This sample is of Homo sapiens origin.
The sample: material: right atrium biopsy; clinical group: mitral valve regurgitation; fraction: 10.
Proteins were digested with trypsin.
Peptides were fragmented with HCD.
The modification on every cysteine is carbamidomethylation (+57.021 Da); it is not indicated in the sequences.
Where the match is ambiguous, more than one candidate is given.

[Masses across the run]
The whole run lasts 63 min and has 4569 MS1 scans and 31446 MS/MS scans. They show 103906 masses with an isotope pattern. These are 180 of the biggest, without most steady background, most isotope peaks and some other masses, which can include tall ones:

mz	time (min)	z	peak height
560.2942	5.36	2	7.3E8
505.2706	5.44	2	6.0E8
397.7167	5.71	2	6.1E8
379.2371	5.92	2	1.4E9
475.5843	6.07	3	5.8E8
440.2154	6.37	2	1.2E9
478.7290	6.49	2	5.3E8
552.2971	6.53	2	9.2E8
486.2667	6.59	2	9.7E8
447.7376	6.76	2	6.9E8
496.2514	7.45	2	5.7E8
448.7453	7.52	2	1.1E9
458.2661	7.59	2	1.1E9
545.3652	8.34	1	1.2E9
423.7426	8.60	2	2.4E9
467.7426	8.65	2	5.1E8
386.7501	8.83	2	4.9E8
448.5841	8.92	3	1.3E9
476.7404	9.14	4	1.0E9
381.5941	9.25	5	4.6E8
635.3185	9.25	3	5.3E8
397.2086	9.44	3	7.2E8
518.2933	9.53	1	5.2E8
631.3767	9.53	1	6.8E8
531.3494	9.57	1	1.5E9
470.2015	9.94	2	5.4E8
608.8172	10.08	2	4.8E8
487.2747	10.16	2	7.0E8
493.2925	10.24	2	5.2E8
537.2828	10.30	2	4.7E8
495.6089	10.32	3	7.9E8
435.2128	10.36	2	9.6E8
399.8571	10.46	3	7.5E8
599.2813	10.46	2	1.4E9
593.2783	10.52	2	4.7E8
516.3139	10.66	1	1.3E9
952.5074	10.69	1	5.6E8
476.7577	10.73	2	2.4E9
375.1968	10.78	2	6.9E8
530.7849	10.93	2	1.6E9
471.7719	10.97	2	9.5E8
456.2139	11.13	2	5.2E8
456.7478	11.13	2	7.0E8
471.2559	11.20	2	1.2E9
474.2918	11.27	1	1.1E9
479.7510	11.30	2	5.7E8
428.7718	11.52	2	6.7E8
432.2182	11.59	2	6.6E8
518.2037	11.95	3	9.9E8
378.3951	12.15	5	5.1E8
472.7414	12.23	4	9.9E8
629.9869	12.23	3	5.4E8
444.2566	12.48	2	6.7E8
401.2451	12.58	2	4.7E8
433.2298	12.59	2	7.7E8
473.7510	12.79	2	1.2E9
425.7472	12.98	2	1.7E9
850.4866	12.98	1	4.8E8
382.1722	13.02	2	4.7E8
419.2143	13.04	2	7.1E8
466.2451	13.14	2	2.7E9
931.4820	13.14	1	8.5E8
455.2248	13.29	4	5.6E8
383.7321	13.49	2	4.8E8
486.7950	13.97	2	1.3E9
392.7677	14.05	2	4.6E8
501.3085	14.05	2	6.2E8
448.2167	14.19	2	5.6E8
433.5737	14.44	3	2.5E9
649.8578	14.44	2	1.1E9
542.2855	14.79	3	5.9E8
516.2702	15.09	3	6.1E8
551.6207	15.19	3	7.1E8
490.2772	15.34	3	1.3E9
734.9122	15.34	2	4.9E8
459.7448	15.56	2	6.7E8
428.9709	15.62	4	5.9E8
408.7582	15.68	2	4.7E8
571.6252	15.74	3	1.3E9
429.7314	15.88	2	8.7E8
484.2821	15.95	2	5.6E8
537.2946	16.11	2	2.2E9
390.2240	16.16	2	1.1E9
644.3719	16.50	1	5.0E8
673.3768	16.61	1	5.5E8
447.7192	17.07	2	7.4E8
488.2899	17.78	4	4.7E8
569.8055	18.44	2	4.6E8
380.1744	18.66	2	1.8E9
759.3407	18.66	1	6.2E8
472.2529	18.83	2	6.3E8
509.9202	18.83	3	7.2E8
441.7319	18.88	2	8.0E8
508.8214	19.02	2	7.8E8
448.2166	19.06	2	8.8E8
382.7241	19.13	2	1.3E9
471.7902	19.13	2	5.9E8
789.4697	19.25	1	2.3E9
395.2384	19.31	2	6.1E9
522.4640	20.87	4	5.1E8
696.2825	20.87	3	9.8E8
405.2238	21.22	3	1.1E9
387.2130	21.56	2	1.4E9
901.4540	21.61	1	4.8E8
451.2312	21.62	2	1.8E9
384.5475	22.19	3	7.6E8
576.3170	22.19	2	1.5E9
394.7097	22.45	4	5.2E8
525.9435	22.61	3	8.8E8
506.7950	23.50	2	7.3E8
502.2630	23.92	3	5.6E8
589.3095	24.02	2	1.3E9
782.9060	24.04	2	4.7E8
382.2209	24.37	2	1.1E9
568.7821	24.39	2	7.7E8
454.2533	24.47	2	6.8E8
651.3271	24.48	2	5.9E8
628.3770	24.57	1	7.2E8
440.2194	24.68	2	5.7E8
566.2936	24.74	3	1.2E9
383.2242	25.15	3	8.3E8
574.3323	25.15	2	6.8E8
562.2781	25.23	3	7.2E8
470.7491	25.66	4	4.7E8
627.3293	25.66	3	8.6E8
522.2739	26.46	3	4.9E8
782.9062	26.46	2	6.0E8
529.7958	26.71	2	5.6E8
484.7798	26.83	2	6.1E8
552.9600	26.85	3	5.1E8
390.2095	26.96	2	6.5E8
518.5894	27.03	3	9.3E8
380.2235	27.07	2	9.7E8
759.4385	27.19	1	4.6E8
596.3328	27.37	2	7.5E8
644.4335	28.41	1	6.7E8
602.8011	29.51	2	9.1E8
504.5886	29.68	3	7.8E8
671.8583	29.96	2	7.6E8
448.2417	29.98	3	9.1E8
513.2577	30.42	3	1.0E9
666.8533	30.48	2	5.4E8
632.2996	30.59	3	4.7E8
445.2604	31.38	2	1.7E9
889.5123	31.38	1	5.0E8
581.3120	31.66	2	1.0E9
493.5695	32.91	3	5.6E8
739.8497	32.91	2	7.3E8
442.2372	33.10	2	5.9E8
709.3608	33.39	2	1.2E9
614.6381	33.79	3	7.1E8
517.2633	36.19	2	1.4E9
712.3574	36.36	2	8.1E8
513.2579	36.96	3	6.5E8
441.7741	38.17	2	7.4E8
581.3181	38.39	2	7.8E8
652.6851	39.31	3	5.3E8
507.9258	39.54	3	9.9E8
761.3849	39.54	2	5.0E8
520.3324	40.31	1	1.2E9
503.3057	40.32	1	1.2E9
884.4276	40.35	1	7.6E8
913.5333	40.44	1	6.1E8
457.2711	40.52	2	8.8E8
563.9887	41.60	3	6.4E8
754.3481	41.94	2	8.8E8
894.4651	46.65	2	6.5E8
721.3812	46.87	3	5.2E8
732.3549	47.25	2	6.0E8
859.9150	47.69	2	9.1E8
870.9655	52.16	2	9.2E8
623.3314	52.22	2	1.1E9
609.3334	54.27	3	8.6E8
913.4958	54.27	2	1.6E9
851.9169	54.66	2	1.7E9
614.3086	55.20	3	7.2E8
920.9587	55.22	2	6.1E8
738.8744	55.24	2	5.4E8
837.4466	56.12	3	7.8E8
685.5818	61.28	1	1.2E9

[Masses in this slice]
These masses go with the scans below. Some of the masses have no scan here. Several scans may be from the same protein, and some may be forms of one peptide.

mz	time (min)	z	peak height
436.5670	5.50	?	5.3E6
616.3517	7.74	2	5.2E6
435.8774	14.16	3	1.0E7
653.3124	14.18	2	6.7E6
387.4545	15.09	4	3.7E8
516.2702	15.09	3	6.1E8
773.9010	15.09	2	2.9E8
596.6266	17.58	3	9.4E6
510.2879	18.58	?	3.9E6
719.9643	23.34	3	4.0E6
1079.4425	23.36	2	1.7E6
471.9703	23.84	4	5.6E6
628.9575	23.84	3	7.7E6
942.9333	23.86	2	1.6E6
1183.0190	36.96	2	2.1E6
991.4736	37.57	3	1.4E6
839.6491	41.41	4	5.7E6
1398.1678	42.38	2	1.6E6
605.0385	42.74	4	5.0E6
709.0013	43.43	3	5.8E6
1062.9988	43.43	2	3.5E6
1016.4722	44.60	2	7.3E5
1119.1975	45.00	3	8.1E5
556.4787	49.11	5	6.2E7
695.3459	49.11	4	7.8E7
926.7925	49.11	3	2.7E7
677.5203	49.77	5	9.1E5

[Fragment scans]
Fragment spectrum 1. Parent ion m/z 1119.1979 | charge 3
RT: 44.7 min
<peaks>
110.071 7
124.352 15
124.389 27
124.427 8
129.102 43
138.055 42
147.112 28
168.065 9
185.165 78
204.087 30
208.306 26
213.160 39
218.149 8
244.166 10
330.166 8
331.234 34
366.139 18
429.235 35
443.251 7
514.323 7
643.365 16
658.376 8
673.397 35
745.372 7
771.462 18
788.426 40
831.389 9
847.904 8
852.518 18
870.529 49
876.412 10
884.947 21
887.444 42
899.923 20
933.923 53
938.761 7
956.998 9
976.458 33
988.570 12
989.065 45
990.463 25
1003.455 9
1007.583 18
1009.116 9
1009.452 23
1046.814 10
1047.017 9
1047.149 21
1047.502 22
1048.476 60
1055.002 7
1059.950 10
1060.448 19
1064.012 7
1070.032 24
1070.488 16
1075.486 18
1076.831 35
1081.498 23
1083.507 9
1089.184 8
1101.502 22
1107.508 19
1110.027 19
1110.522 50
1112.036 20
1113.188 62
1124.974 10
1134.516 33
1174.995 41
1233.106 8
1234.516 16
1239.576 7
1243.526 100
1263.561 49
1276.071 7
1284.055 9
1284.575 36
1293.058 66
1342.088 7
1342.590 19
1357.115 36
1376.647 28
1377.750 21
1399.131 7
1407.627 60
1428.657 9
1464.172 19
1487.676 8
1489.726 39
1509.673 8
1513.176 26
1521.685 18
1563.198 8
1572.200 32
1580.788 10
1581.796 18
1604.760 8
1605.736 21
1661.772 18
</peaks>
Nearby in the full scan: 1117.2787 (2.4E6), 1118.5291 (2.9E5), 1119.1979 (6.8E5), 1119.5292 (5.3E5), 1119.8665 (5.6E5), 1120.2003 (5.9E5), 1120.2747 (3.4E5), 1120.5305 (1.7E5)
Likeliest peptide: LVTDLTKVHTECCHGDLLECADDRADLAK (confidence 0.99)
Peak identities: 147.112 y1 +K, 218.149 y2 +A, 331.234 y3 +L, 673.397 y6 +RAD, 788.426 y7 +D, 1134.516 y10 +CAD, 1263.561 y11 +E, 1376.647 y12 +L, 1489.726 y13 +L, 745.372 y13²⁺, 1604.760 y14 +D, 1661.772 y15 +G, 831.389 y15²⁺, 899.923 y16²⁺ +H, 1059.950 y18²⁺ +CC, 1174.995 y20²⁺ +TE, 1243.526 y21²⁺ +H, 1293.058 y22²⁺ +V, 1357.115 y23²⁺ +K, 1407.627 y24²⁺ +T, 1464.172 y25²⁺ +L, 1521.685 y26²⁺ +D, 1572.200 y27²⁺ +T, 1048.476 y27³⁺, 1081.498 y28³⁺ +V, 213.160 b2 +LV, 429.235 b4 +TD, 643.365 b6 +LT, 771.462 b7 +K, 870.529 b8 +V, 1007.583 b9 +H, 847.904 b14²⁺, 876.412 b15²⁺ +G, 933.923 b16²⁺ +D, 990.463 b17²⁺ +L, 1047.017 b18²⁺ +L, 1284.575 b22²⁺, 1342.088 b23²⁺ +D, 1513.176 b26²⁺ +RAD, 129.102 y1-H2O, 1234.516 y21-H2O²⁺, 1284.055 y22-H2O²⁺, 1399.131 y24-NH3²⁺, 1563.198 y27-H2O²⁺, 852.518 b8-H2O, 1276.071 b22-NH3²⁺, 185.165 a2, 1113.188 precursor-H2O³⁺, 330.166 int TDL, 110.071 imm H, 1060.448 y18²⁺ isotope, 1342.590 b23²⁺ isotope

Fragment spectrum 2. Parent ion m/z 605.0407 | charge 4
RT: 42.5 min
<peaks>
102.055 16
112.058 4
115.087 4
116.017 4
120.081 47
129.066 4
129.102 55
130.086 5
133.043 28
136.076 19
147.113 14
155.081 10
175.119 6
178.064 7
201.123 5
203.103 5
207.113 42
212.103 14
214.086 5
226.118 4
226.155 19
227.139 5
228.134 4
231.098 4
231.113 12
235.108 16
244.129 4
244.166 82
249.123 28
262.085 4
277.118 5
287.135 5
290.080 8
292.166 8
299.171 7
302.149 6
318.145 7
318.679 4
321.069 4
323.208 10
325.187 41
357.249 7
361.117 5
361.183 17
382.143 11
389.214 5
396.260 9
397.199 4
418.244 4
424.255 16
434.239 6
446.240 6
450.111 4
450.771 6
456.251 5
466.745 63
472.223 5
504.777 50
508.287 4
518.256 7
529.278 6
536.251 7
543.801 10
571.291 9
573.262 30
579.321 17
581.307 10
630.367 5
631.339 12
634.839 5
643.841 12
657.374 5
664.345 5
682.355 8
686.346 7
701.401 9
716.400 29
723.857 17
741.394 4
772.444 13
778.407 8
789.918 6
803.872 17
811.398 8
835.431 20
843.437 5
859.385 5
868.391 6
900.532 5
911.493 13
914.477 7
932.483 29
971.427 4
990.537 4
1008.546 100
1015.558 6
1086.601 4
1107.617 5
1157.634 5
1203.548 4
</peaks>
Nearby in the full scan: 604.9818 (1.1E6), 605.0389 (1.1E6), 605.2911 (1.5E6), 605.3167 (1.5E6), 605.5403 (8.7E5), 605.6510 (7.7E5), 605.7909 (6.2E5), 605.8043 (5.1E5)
Likeliest peptide: YKAAFTECCQ[Deamidated]AADKAACLLPK (confidence 0.99)
Peak identities: 147.113 y1 +K, 244.166 y2 +P, 357.249 y3 +L, 630.367 y5 +CL, 701.401 y6 +A, 772.444 y7 +A, 900.532 y8 +K, 450.771 y8²⁺, 1015.558 y9 +D, 508.287 y9²⁺, 1086.601 y10 +A, 543.801 y10²⁺, 1157.634 y11 +A, 579.321 y11²⁺, 643.841 y12²⁺ +Q[Deamidated], 723.857 y13²⁺ +C, 803.872 y14²⁺ +C, 536.251 y14³⁺, 868.391 y15²⁺ +E, 292.166 b2 +YK, 434.239 b4 +AA, 581.307 b5 +F, 682.355 b6 +T, 811.398 b7 +E, 971.427 b8 +C, 129.102 y1-H2O, 130.086 y1-NH3, 226.155 y2-H2O, 227.139 y2-NH3, 634.839 y12-H2O²⁺, 859.385 y15-H2O²⁺, 664.345 b6-H2O, 397.199 b7-H2O²⁺, 361.117 int CQ[Deamidated]A, 418.244 int KAAF, 450.111 int ECC, 102.055 imm E, 120.081 imm F, 133.043 imm C(cam), 136.076 imm Y

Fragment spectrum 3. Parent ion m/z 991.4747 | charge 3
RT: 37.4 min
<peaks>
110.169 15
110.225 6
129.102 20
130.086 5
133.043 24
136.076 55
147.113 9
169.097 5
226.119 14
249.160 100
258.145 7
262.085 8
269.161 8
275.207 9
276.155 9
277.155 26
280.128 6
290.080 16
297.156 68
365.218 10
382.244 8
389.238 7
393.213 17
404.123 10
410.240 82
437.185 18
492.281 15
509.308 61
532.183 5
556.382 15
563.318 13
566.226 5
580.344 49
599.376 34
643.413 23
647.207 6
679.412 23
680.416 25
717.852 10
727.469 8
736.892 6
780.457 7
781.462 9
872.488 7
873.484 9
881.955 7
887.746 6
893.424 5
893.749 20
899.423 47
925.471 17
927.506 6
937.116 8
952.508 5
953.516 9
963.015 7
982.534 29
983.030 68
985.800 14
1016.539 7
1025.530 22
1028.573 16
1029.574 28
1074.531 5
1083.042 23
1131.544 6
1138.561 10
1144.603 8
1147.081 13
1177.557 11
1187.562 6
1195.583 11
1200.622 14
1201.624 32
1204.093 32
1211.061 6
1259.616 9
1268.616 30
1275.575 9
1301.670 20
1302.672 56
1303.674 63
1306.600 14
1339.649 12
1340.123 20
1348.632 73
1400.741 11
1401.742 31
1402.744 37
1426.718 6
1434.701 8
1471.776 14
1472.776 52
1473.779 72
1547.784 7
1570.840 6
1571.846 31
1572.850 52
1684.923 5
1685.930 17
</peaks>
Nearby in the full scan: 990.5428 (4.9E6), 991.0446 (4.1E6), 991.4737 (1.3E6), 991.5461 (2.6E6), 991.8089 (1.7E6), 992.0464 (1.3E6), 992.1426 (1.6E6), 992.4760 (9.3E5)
Likeliest peptide: unidentified

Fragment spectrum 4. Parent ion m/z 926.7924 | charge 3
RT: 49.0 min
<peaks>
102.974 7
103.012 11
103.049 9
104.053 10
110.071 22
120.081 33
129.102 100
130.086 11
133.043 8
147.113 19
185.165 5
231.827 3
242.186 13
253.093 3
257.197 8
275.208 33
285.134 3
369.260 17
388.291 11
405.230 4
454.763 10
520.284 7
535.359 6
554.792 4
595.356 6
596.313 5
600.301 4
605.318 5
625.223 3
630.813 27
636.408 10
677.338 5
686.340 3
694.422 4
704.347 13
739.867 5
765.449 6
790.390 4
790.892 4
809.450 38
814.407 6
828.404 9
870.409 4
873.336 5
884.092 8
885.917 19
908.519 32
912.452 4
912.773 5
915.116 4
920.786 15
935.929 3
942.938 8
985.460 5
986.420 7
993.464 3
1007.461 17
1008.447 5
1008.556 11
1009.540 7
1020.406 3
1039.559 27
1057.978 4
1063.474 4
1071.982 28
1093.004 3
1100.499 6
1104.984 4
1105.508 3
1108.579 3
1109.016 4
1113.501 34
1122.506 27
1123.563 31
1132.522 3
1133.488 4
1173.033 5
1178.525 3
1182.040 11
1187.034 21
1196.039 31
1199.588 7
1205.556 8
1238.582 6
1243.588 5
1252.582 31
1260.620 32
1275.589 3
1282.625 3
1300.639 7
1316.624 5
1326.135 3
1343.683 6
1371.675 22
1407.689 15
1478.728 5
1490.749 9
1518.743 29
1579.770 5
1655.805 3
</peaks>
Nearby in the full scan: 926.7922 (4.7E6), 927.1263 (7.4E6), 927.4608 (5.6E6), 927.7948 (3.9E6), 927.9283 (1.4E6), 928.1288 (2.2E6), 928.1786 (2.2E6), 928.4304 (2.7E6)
Likeliest peptide: LVRPEVDVMCTAFHDNEETFLKK (confidence 0.99)
Peak identities: 147.113 y1 +K, 275.208 y2 +K, 388.291 y3 +L, 535.359 y4 +F, 636.408 y5 +T, 765.449 y6 +E, 1123.563 y9 +DNE, 1260.620 y10 +H, 630.813 y10²⁺, 1407.689 y11 +F, 704.347 y11²⁺, 1478.728 y12 +A, 739.867 y12²⁺, 1579.770 y13 +T, 790.390 y13²⁺, 870.409 y14²⁺ +C, 935.929 y15²⁺ +M, 985.460 y16²⁺ +V, 1205.556 y20²⁺, 369.260 b3 +LVR, 595.356 b5 +PE, 694.422 b6 +V, 809.450 b7 +D, 405.230 b7²⁺, 908.519 b8 +V, 454.763 b8²⁺, 1039.559 b9 +M, 520.284 b9²⁺, 1199.588 b10 +C, 600.301 b10²⁺, 1300.639 b11 +T, 1371.675 b12 +A, 686.340 b12²⁺, 1518.743 b13 +F, 1655.805 b14 +H, 828.404 b14²⁺, 885.917 b15²⁺ +D, 942.938 b16²⁺ +N, 1007.461 b17²⁺ +E, 1071.982 b18²⁺ +E, 1122.506 b19²⁺ +T, 1196.039 b20²⁺ +F, 1252.582 b21²⁺ +L, 1316.624 b22²⁺ +K, 129.102 y1-H2O, 130.086 y1-NH3, 257.197 y2-H2O, 1243.588 y10-NH3, 1282.625 b11-H2O, 677.338 b12-H2O²⁺, 1063.474 b18-NH3²⁺, 1113.501 b19-H2O²⁺, 1187.034 b20-H2O²⁺, 185.165 a2, 1343.683 a12, 1490.749 a13, 920.786 precursor-H2O³⁺, 242.186 int LK, 253.093 int HD, 285.134 int FH, 104.053 imm M, 110.071 imm H, 120.081 imm F, 133.043 imm C(cam), 790.892 y13²⁺ isotope

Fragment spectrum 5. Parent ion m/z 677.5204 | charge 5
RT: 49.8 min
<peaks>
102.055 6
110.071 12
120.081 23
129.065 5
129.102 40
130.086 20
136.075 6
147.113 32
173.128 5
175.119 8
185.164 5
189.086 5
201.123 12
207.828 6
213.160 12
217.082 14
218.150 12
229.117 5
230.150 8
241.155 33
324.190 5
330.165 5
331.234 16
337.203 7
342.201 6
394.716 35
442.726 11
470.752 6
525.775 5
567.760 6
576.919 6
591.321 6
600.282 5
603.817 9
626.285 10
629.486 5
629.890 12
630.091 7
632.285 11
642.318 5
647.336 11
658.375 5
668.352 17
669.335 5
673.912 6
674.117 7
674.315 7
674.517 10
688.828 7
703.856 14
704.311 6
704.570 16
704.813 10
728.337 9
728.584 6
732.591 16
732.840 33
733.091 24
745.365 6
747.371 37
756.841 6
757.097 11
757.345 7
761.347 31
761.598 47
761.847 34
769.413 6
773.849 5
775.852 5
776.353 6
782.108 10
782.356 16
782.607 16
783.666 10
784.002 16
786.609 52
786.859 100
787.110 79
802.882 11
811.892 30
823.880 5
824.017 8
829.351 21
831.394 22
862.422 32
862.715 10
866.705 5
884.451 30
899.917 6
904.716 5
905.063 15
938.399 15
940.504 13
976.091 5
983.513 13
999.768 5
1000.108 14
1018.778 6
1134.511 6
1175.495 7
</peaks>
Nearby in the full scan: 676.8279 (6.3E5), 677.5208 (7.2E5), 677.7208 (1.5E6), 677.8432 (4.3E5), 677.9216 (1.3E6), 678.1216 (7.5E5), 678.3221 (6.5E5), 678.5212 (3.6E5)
Compared with scan 1, this peptide measures about 27.99 Da heavier. Recurring here: scan 1's y1, y2, y3, y10, y13²⁺, y15²⁺ and y16²⁺. Shifted by that mass: scan 1's b2 to 241.155.
Likeliest peptide: [Formyl]-LVTDLTKVHTECCHGDLLECADDRADLAK (confidence 0.80) / none of these (confidence 0.20)
Peak identities: 147.113 y1 +K, 218.150 y2 +A, 331.234 y3 +L, 337.203 y6²⁺ +RAD, 394.716 y7²⁺ +D, 1134.511 y10 +CAD, 567.760 y10²⁺, 632.285 y11²⁺ +E, 688.828 y12²⁺ +L, 745.365 y13²⁺ +L, 802.882 y14²⁺ +D, 831.394 y15²⁺ +G, 899.917 y16²⁺ +H, 600.282 y16³⁺, 783.666 y20³⁺, 829.351 y21³⁺ +H, 629.486 y27⁵⁺, 241.155 b2 +[Formyl]-LV, 342.201 b3 +T, 129.102 y1-H2O, 130.086 y1-NH3, 201.123 y2-NH3, 324.190 b3-H2O, 213.160 a2, 673.912 precursor-H2O⁵⁺, 674.117 precursor-NH3⁵⁺, 330.165 int TDL, 102.055 imm E, 110.071 imm H, 674.315 precursor-NH3⁵⁺ isotope, 674.517 precursor-NH3⁵⁺ 2nd isotope, 784.002 y20³⁺ isotope

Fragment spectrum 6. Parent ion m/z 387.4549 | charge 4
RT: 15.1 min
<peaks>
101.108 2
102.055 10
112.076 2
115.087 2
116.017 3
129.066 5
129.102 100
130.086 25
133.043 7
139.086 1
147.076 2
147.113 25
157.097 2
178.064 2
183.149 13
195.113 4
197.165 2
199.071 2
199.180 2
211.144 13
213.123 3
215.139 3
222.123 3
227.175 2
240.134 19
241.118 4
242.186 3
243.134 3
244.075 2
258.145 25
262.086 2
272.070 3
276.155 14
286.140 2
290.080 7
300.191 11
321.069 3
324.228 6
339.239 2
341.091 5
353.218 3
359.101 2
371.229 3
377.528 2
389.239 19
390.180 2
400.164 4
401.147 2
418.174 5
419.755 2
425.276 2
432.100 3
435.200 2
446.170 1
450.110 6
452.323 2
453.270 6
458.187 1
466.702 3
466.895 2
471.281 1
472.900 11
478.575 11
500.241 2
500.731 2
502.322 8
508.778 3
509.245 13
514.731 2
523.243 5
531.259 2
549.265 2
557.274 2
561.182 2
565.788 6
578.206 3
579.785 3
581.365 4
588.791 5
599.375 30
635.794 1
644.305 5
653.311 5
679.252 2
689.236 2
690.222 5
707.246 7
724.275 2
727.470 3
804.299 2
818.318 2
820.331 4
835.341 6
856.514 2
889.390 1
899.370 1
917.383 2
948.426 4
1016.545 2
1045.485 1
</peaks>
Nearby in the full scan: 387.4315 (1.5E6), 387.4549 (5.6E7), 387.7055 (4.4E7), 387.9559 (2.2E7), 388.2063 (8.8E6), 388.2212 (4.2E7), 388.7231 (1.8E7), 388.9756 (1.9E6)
Likeliest peptide: LKECCEKPLLEK (confidence 0.99)
Peak identities: 147.113 y1 +K, 276.155 y2 +E, 389.239 y3 +L, 502.322 y4 +L, 599.375 y5 +P, 300.191 y5²⁺, 727.470 y6 +K, 856.514 y7 +E, 1016.545 y8 +C, 508.778 y8²⁺, 588.791 y9²⁺ +C, 653.311 y10²⁺ +E, 478.575 y11³⁺ +K, 242.186 b2 +LK, 371.229 b3 +E, 531.259 b4 +C, 820.331 b6 +CE, 948.426 b7 +K, 1045.485 b8 +P, 523.243 b8²⁺, 579.785 b9²⁺ +L, 129.102 y1-H2O, 130.086 y1-NH3, 258.145 y2-H2O, 581.365 y5-H2O, 419.755 y7-H2O²⁺, 644.305 y10-H2O²⁺, 353.218 b3-H2O, 514.731 b8-NH3²⁺, 324.228 int PLL, 339.239 int KPL, 400.164 int KEC-H2O, 418.174 int KEC, 432.100 int ECC-H2O, 450.110 int ECC, 452.323 int KPLL, 453.270 int PLLE, 578.206 int KECC, 101.108 imm K, 102.055 imm E, 133.043 imm C(cam)

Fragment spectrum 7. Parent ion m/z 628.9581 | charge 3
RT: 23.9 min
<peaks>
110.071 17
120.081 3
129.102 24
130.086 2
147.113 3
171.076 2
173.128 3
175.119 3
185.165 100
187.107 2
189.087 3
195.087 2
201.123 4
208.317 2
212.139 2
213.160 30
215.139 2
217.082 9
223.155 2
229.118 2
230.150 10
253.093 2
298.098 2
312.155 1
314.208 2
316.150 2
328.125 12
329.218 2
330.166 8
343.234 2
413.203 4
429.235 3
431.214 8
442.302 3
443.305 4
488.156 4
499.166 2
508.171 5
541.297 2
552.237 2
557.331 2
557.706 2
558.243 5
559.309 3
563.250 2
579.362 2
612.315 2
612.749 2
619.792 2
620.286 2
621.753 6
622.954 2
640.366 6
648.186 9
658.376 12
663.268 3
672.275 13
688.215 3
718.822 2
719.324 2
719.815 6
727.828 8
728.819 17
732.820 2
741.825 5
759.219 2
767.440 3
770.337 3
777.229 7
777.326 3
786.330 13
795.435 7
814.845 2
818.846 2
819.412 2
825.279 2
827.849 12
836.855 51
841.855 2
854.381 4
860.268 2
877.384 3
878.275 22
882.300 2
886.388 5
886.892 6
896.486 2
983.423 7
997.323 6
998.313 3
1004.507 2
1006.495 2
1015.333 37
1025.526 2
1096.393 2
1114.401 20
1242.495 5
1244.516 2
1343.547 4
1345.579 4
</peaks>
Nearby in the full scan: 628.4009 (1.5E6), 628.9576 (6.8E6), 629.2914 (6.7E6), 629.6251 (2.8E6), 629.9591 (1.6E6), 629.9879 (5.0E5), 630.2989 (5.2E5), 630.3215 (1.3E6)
Relative to scan 1, the neutral mass is about 1470.72 Da lighter. Shared peaks include scan 1's b2 and b4. Moved by the same mass, divided by the ion's charge: scan 1's y21²⁺ to 508.171 (y8²⁺ here), y22²⁺ to 557.706 (y9²⁺ here), y23²⁺ to 621.753 (y10²⁺ here), y24²⁺ to 672.275 (y11²⁺ here), y25²⁺ to 728.819 (y12²⁺ here).
Likeliest peptide: LVTDLTKVHTECCHGD (confidence 0.99)
Peak identities: 328.125 y3 +HGD, 488.156 y4 +C, 648.186 y5 +C, 777.229 y6 +E, 878.275 y7 +T, 1015.333 y8 +H, 508.171 y8²⁺, 1114.401 y9 +V, 557.706 y9²⁺, 1242.495 y10 +K, 621.753 y10²⁺, 1343.547 y11 +T, 672.275 y11²⁺, 728.819 y12²⁺ +L, 786.330 y13²⁺ +D, 836.855 y14²⁺ +T, 558.243 y14³⁺, 886.388 y15²⁺ +V, 213.160 b2 +LV, 314.208 b3 +T, 429.235 b4 +D, 759.219 y6-H2O, 860.268 y7-H2O, 997.323 y8-H2O, 499.166 y8-H2O²⁺, 1096.393 y9-H2O, 612.749 y10-H2O²⁺, 663.268 y11-H2O²⁺, 719.815 y12-H2O²⁺, 777.326 y13-H2O²⁺, 827.849 y14-H2O²⁺, 877.384 y15-H2O²⁺, 185.165 a2, 622.954 precursor-H2O³⁺, 173.128 int VT-CO, 189.087 int TD-CO, 195.087 int HG, 201.123 int VT, 212.139 int TK-H2O, 215.139 int LT, 217.082 int TD, 229.118 int DL, 230.150 int TK, 298.098 int CH, 312.155 int TDL-H2O, 316.150 int VTD, 329.218 int TKV, 330.166 int TDL, 343.234 int LTK, 431.214 int TDLT, 442.302 int LTKV, 110.071 imm H, 886.892 y15²⁺ isotope

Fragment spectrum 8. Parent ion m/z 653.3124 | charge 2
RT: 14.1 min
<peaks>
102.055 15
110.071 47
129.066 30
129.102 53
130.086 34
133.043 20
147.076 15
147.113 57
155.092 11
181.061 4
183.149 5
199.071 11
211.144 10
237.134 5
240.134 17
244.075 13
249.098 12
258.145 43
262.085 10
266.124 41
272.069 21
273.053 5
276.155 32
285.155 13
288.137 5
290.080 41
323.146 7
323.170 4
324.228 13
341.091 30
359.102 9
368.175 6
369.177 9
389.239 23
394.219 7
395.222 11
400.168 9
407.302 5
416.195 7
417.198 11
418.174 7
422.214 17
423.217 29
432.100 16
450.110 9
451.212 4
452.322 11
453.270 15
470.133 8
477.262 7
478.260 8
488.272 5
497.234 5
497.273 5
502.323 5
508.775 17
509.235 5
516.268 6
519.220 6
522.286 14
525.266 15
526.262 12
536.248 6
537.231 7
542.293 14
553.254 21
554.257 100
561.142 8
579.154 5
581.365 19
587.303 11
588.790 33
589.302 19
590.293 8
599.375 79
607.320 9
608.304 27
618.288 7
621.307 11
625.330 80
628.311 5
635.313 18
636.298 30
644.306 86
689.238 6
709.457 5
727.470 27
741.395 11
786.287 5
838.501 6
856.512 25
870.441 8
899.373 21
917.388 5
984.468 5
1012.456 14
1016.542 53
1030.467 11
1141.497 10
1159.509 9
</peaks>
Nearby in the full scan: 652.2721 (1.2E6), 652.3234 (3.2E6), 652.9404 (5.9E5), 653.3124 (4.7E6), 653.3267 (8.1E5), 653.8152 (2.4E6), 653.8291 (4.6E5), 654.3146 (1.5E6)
Against scan 6, this peptide measures about 241.18 Da lighter. Recurring here: that scan's y3, y4, y5, y6, y7, y8, y8²⁺ and y9²⁺. Shifted by that mass: that scan's b4 to 290.080 (b2 here), b6 to 579.154 (b4 here).
Likeliest peptide: ECCEKPLLEK (confidence 0.99)
Peak identities: 147.113 y1 +K, 276.155 y2 +E, 389.239 y3 +L, 502.323 y4 +L, 599.375 y5 +P, 727.470 y6 +K, 856.512 y7 +E, 1016.542 y8 +C, 508.775 y8²⁺, 588.790 y9²⁺ +C, 290.080 b2 +EC, 450.110 b3 +C, 579.154 b4 +E, 917.388 b7 +KPL, 1030.467 b8 +L, 1159.509 b9 +E, 129.102 y1-H2O, 130.086 y1-NH3, 258.145 y2-H2O, 581.365 y5-H2O, 709.457 y6-H2O, 838.501 y7-H2O, 272.069 b2-H2O, 432.100 b3-H2O, 561.142 b4-H2O, 689.238 b5-H2O, 786.287 b6-H2O, 899.373 b7-H2O, 1012.456 b8-H2O, 1141.497 b9-H2O, 102.055 a1, 262.085 a2, 644.306 precursor-H2O²⁺, 183.149 int PL-CO, 211.144 int PL, 324.228 int PLL, 418.174 int CEK, 452.322 int KPLL, 453.270 int PLLE, 133.043 imm C(cam)

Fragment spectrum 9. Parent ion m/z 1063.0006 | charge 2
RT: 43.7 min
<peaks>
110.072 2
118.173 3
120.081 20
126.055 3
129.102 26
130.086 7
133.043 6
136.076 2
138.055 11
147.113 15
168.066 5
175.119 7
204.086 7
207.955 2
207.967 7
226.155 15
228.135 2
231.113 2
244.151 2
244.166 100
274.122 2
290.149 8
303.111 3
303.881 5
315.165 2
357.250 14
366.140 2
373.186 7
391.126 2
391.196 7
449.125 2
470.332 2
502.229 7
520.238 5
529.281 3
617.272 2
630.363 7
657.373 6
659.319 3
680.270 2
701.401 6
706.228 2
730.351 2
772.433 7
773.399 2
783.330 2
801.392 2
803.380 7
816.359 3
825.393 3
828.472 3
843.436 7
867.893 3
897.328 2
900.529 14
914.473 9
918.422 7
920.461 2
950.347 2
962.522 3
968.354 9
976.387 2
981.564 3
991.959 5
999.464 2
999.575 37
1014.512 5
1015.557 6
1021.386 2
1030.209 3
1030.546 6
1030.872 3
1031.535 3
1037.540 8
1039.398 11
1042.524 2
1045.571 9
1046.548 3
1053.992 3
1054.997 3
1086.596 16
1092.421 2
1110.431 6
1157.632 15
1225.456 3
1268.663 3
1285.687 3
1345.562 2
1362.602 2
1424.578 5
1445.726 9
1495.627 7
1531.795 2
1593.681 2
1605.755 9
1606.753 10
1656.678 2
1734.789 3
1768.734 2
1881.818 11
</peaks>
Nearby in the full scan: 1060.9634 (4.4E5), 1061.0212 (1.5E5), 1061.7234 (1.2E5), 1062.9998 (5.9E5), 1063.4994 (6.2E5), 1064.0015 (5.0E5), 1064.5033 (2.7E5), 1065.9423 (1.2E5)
Relative to scan 2, this peptide measures about 292.15 Da lighter. Recurring here: that scan's y3, y5, y6, y7, y8, y9, y10 and y11.
Likeliest peptide: AAFTECCQAADKAACLLPK (confidence 0.99)
Peak identities: 147.113 y1 +K, 244.166 y2 +P, 357.250 y3 +L, 470.332 y4 +L, 630.363 y5 +C, 701.401 y6 +A, 772.433 y7 +A, 900.529 y8 +K, 1015.557 y9 +D, 1086.596 y10 +A, 1157.632 y11 +A, 1285.687 y12 +Q, 1445.726 y13 +C, 1605.755 y14 +C, 803.380 y14²⁺, 1734.789 y15 +E, 867.893 y15²⁺, 918.422 y16²⁺ +T, 991.959 y17²⁺ +F, 290.149 b3 +AAF, 391.196 b4 +T, 520.238 b5 +E, 680.270 b6 +C, 968.354 b8 +CQ, 1039.398 b9 +A, 1110.431 b10 +A, 1225.456 b11 +D, 1424.578 b13 +KA, 1495.627 b14 +A, 1768.734 b16 +CL, 1881.818 b17 +L, 129.102 y1-H2O, 130.086 y1-NH3, 226.155 y2-H2O, 1268.663 y12-NH3, 373.186 b4-H2O, 502.229 b5-H2O, 950.347 b8-H2O, 1021.386 b9-H2O, 1092.421 b10-H2O, 1053.992 precursor-H2O²⁺, 274.122 int CL, 303.111 int AAC, 315.165 int ADK, 391.126 int TEC, 449.125 int CCQ, 120.081 imm F, 133.043 imm C(cam), 1606.753 y14 isotope

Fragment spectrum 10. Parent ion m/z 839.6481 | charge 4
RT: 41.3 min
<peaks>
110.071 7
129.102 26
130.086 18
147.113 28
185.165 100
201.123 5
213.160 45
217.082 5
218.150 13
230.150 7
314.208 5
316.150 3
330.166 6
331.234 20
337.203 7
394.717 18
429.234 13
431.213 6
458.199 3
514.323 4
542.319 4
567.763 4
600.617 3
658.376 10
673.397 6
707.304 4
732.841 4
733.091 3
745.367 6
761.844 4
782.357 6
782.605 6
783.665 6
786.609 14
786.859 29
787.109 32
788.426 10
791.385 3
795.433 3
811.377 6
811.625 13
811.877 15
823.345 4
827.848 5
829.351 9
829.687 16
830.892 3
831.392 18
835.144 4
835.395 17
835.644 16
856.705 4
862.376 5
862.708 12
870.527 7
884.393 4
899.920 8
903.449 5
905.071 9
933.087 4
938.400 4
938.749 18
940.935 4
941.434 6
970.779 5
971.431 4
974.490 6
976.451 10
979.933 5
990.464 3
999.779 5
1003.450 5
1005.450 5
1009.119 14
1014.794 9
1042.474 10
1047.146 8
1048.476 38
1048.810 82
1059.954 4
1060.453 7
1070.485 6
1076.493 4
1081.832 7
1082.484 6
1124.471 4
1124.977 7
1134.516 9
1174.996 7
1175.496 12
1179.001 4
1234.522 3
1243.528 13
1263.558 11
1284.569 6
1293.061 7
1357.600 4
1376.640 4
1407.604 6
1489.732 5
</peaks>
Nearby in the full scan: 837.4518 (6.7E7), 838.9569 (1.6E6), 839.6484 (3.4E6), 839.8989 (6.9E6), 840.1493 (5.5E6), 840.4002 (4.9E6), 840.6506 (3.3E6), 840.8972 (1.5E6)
The same neutral mass as scan 1, at another charge, but 3 min earlier. Recurring here: scan 1's y13²⁺, y15²⁺, y16²⁺, y18²⁺, y20²⁺, y21²⁺, y22²⁺ and y27³⁺.
Likeliest peptide: LVTDLTKVHTECCHGDLLECADDRADLAK (confidence 0.99)
Peak identities: 147.113 y1 +K, 218.150 y2 +A, 331.234 y3 +L, 673.397 y6 +RAD, 337.203 y6²⁺, 788.426 y7 +D, 394.717 y7²⁺, 903.449 y8 +D, 974.490 y9 +A, 1134.516 y10 +C, 567.763 y10²⁺, 1263.558 y11 +E, 1376.640 y12 +L, 1489.732 y13 +L, 745.367 y13²⁺, 831.392 y15²⁺ +GD, 899.920 y16²⁺ +H, 979.933 y17²⁺ +C, 1059.954 y18²⁺ +C, 1124.471 y19²⁺ +E, 1174.996 y20²⁺ +T, 783.665 y20³⁺, 1243.528 y21²⁺ +H, 829.351 y21³⁺, 1293.061 y22²⁺ +V, 862.376 y22³⁺, 905.071 y23³⁺ +K, 938.749 y24³⁺ +T, 976.451 y25³⁺ +L, 1014.794 y26³⁺ +D, 1048.476 y27³⁺ +T, 786.609 y27⁴⁺, 811.377 y28⁴⁺ +V, 213.160 b2 +LV, 314.208 b3 +T, 429.234 b4 +D, 542.319 b5 +L, 870.527 b8 +TKV, 990.464 b17²⁺, 1284.569 b22²⁺, 970.779 b25³⁺ +DRA, 1009.119 b26³⁺ +D, 1070.485 b28³⁺ +LA, 129.102 y1-H2O, 130.086 y1-NH3, 201.123 y2-NH3, 971.431 y17-NH3²⁺, 1234.522 y21-H2O²⁺, 185.165 a2, 514.323 a5, 835.144 precursor-H2O⁴⁺, 835.395 precursor-NH3⁴⁺, 217.082 int TD, 230.150 int TK, 316.150 int VTD, 330.166 int TDL, 431.213 int TDLT, 458.199 int ADDR, 110.071 imm H, 786.859 y27⁴⁺ isotope, 787.109 y27⁴⁺ 2nd isotope, 811.625 y28⁴⁺ isotope, 811.877 y28⁴⁺ 2nd isotope, 829.687 y21³⁺ isotope, 835.644 precursor-NH3⁴⁺ isotope, 862.708 y22³⁺ isotope, 1048.810 y27³⁺ isotope, 1060.453 y18²⁺ isotope, 1124.977 y19²⁺ isotope, 1175.496 y20²⁺ isotope

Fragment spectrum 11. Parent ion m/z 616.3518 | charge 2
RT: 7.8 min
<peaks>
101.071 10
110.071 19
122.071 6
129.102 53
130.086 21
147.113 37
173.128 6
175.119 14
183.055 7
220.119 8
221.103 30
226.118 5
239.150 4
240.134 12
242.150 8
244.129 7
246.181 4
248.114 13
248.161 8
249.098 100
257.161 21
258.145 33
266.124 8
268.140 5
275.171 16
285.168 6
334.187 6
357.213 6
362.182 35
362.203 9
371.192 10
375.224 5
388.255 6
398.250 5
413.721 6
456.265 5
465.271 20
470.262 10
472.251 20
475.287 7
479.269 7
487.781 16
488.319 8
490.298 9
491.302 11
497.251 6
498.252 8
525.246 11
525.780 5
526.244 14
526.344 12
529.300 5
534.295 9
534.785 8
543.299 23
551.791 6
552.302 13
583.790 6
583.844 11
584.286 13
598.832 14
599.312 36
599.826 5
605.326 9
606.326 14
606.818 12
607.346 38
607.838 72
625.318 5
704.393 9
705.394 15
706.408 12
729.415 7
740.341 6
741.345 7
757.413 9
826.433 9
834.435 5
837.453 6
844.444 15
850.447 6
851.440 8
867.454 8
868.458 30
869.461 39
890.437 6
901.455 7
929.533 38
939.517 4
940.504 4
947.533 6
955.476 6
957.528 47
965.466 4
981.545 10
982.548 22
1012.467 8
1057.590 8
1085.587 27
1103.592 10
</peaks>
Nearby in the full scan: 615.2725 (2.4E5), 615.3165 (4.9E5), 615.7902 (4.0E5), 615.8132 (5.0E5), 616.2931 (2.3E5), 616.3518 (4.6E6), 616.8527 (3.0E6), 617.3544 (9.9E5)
Likeliest peptide: QRLKCASLQK (confidence 0.99)
Peak identities: 147.113 y1 +K, 275.171 y2 +Q, 388.255 y3 +L, 475.287 y4 +S, 947.533 y8, 285.168 b2 +QR, 398.250 b3 +L, 526.344 b4 +K, 757.413 b6 +CA, 844.444 b7 +S, 957.528 b8 +L, 479.269 b8²⁺, 1085.587 b9 +Q, 543.299 b9²⁺, 129.102 y1-H2O, 130.086 y1-NH3, 257.161 y2-H2O, 258.145 y2-NH3, 529.300 y5-NH3, 268.140 b2-NH3, 826.433 b7-H2O, 413.721 b7-H2O²⁺, 939.517 b8-H2O, 940.504 b8-NH3, 470.262 b8-H2O²⁺, 534.295 b9-H2O²⁺, 534.785 b9-NH3²⁺, 101.071 a1, 729.415 a6, 929.533 a8, 1057.590 a9, 607.346 precursor-H2O²⁺, 607.838 precursor-NH3²⁺

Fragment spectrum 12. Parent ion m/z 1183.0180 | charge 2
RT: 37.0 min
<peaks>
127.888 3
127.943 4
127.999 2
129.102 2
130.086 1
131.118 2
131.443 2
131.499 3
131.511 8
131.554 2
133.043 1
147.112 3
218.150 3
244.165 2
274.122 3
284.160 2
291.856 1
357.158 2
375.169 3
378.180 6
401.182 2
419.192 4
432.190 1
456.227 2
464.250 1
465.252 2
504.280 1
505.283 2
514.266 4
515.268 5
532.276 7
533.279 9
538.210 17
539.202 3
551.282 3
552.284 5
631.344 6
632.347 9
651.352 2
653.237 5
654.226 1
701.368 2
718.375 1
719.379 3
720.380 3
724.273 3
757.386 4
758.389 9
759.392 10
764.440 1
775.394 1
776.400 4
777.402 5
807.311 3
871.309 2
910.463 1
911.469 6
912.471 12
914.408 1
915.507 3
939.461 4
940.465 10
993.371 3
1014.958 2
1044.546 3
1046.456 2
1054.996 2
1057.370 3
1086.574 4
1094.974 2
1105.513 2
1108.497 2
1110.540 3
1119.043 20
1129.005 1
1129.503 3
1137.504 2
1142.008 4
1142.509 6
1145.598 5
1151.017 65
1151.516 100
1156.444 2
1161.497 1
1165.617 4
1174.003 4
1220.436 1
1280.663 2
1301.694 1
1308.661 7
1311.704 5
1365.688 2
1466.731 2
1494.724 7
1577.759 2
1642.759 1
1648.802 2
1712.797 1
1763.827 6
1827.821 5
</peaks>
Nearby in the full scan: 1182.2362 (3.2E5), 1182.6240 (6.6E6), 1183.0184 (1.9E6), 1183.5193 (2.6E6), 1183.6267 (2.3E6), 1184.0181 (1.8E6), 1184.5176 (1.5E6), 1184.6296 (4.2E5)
Likeliest peptide: LCTVATLRETYGEM[Oxidation]ADCCAK (confidence 0.99)
Peak identities: 147.112 y1 +K, 218.150 y2 +A, 378.180 y3 +C, 538.210 y4 +C, 653.237 y5 +D, 724.273 y6 +A, 871.309 y7 +M[Oxidation], 1057.370 y9 +GE, 1220.436 y10 +Y, 1046.456 y18²⁺, 274.122 b2 +LC, 375.169 b3 +T, 915.507 b8, 1044.546 b9 +E, 1145.598 b10 +T, 1308.661 b11 +Y, 1365.688 b12 +G, 1494.724 b13 +E, 1712.797 b15 +M[Oxidation]A, 1827.821 b16 +D, 914.408 b16²⁺, 129.102 y1-H2O, 130.086 y1-NH3, 807.311 y7-CH4SO, 993.371 y9-CH4SO, 1156.444 y10-CH4SO, 357.158 b3-H2O, 456.227 b4-H2O, 1577.759 b14-CH4SO, 1648.802 b15-CH4SO, 1763.827 b16-CH4SO, 1280.663 a11, 1466.731 a13, 1151.017 precursor-CH4SO²⁺, 1174.003 precursor-H2O²⁺, 432.190 int CTVA, 133.043 imm C(cam), 1151.516 precursor-CH4SO²⁺ isotope

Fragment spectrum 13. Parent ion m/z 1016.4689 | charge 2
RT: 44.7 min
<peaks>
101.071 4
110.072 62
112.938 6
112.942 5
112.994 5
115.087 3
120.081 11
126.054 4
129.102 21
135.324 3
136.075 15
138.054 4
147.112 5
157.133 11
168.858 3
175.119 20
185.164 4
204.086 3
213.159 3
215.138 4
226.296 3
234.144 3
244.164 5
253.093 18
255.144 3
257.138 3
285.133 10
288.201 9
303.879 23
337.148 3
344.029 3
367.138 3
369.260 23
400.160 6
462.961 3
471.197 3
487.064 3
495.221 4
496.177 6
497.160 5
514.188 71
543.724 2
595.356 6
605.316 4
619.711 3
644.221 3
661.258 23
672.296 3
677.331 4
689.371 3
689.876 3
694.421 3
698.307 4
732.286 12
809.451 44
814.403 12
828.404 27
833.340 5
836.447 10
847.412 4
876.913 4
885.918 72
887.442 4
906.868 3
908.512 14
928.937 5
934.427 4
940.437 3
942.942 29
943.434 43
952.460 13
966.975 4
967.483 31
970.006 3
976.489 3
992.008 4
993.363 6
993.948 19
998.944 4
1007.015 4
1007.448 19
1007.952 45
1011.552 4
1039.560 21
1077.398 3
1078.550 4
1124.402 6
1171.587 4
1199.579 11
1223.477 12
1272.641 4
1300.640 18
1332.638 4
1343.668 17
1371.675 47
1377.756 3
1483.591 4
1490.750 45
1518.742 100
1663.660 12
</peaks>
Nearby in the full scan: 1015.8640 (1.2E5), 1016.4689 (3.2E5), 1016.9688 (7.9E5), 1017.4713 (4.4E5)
Compared with scan 4, this peptide measures about 746.43 Da lighter. Recurring here: scan 4's b9, b10, b11, b12, b13, b14²⁺, b15²⁺ and b16²⁺. Shifted by that mass: scan 4's y10 to 514.188 (y4 here), y11 to 661.258 (y5 here), y12 to 732.286 (y6 here), y13 to 833.340 (y7 here).
Likeliest peptide: LVRPEVDVMCTAFHDNE (confidence 0.99)
Peak identities: 514.188 y4, 661.258 y5 +F, 732.286 y6 +A, 833.340 y7 +T, 993.363 y8 +C, 1124.402 y9 +M, 1223.477 y10 +V, 1663.660 y14, 213.159 b2 +LV, 369.260 b3 +R, 595.356 b5 +PE, 694.421 b6 +V, 809.451 b7 +D, 908.512 b8 +V, 1039.560 b9 +M, 1199.579 b10 +C, 1300.640 b11 +T, 1371.675 b12 +A, 1518.742 b13 +F, 828.404 b14²⁺ +H, 885.918 b15²⁺ +D, 942.942 b16²⁺ +N, 496.177 y4-H2O, 497.160 y4-NH3, 644.221 y5-NH3, 677.331 b12-H2O²⁺, 876.913 b15-H2O²⁺, 934.427 b16-NH3²⁺, 185.164 a2, 1171.587 a10, 1272.641 a11, 1490.750 a13, 1007.448 precursor-H2O²⁺, 1007.952 precursor-NH3²⁺, 253.093 int HD, 257.138 int FH-CO, 285.133 int FH, 367.138 int HDN, 400.160 int FHD, 471.197 int AFHD, 110.072 imm H, 120.081 imm F

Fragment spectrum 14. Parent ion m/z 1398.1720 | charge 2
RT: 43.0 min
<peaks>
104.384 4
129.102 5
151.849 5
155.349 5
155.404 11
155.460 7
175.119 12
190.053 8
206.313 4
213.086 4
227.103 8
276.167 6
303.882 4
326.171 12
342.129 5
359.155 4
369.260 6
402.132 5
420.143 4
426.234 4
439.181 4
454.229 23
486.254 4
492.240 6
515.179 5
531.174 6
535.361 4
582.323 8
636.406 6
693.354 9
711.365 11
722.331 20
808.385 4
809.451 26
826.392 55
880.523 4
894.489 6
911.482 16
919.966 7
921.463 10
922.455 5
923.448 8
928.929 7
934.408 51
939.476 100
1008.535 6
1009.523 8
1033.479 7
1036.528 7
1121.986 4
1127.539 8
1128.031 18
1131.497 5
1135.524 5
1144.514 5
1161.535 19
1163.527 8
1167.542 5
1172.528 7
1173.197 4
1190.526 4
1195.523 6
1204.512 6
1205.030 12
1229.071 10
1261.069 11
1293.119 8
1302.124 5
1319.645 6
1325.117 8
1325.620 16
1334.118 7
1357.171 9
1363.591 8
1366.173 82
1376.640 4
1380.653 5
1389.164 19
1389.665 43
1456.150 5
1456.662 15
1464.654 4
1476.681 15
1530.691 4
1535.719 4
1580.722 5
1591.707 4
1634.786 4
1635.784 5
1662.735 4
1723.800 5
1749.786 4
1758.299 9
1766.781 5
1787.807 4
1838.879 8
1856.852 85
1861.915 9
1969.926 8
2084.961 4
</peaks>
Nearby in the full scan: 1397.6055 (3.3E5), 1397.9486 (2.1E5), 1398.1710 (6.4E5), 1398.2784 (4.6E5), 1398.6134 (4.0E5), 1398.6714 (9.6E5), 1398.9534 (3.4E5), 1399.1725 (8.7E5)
Likeliest peptide: no confident match

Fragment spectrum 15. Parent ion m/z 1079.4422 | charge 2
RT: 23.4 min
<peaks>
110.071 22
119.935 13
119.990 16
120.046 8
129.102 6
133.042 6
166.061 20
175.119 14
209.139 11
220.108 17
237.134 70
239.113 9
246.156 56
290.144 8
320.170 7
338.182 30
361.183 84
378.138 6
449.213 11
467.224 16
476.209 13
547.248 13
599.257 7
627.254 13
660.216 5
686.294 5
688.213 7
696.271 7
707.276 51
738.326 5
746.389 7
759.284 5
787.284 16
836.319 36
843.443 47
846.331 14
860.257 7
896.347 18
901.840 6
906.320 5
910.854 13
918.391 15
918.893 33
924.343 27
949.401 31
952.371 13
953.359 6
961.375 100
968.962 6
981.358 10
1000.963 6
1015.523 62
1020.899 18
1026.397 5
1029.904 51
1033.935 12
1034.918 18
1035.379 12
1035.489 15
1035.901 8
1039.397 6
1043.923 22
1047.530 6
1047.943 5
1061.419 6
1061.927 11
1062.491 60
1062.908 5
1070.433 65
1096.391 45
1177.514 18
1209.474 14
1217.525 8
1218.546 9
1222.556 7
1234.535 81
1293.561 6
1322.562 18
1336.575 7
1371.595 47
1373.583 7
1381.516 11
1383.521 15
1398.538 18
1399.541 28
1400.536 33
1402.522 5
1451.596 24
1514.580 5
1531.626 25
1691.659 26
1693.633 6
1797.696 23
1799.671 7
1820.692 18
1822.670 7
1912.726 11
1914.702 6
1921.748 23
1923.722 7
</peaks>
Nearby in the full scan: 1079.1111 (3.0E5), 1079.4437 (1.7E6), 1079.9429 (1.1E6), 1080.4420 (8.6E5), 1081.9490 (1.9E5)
Likeliest peptide: VHTECCHGDLLECADDRA (confidence 0.99)
Peak identities: 246.156 y2 +RA, 361.183 y3 +D, 476.209 y4 +D, 547.248 y5 +A, 707.276 y6 +C, 836.319 y7 +E, 949.401 y8 +L, 1062.491 y9 +L, 1177.514 y10 +D, 1234.535 y11 +G, 1371.595 y12 +H, 686.294 y12²⁺, 1531.626 y13 +C, 1691.659 y14 +C, 846.331 y14²⁺, 1820.692 y15 +E, 910.854 y15²⁺, 1921.748 y16 +T, 961.375 y16²⁺, 1029.904 y17²⁺ +H, 237.134 b2 +VH, 338.182 b3 +T, 467.224 b4 +E, 627.254 b5 +C, 787.284 b6 +C, 924.343 b7 +H, 981.358 b8 +G, 1096.391 b9 +D, 1209.474 b10 +L, 1322.562 b11 +L, 1451.596 b12 +E, 1797.696 b15 +CAD, 1912.726 b16 +D, 1034.918 b17²⁺ +R, 901.840 y15-H2O²⁺, 952.371 y16-H2O²⁺, 1020.899 y17-H2O²⁺, 320.170 b3-H2O, 449.213 b4-H2O, 1026.397 b17-NH3²⁺, 209.139 a2, 599.257 a5, 896.347 a7, 1070.433 precursor-H2O²⁺, 239.113 int HT, 110.071 imm H, 133.042 imm C(cam)

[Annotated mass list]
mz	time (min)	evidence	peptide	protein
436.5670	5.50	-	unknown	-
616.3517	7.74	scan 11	QRLKCASLQK	ALB
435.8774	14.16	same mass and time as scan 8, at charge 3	ECCEKPLLEK	ALB
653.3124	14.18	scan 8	ECCEKPLLEK	ALB
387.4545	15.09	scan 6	LKECCEKPLLEK	ALB
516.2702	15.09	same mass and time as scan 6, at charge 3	LKECCEKPLLEK	ALB
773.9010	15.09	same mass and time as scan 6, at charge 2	LKECCEKPLLEK	ALB
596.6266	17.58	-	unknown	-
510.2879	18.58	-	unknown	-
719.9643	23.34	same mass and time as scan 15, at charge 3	VHTECCHGDLLECADDRA	ALB
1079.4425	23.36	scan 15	VHTECCHGDLLECADDRA	ALB
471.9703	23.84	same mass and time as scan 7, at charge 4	LVTDLTKVHTECCHGD	ALB
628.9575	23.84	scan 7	LVTDLTKVHTECCHGD	ALB
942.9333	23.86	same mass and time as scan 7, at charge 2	LVTDLTKVHTECCHGD	ALB
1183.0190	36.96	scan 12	LCTVATLRETYGEM[Oxidation]ADCCAK	ALB
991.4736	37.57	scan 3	unknown	-
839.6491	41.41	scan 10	LVTDLTKVHTECCHGDLLECADDRADLAK	ALB
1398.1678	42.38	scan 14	unknown	-
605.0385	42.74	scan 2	YKAAFTECCQ[Deamidated]AADKAACLLPK	ALB
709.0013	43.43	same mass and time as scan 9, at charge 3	AAFTECCQAADKAACLLPK	ALB
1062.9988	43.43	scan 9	AAFTECCQAADKAACLLPK	ALB
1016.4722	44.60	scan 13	LVRPEVDVMCTAFHDNE	ALB
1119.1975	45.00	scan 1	LVTDLTKVHTECCHGDLLECADDRADLAK	ALB
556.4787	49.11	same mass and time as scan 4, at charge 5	LVRPEVDVMCTAFHDNEETFLKK	ALB
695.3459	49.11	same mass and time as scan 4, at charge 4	LVRPEVDVMCTAFHDNEETFLKK	ALB
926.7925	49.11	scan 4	LVRPEVDVMCTAFHDNEETFLKK	ALB
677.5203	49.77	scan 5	[Formyl]-LVTDLTKVHTECCHGDLLECADDRADLAK (uncertain)	ALB, if the peptide is right

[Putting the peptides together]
- Scans 1, 2, 4, 6, 7, 8, 9, 10, 11, 12, 13 and 15: 11 peptides of Albumin (ALB, P02768). These scans cover residues 98-117, 139-161, 185-205, 220-229, 258-286 and 299-310 of its 609 residues. Scan 5 may belong here too.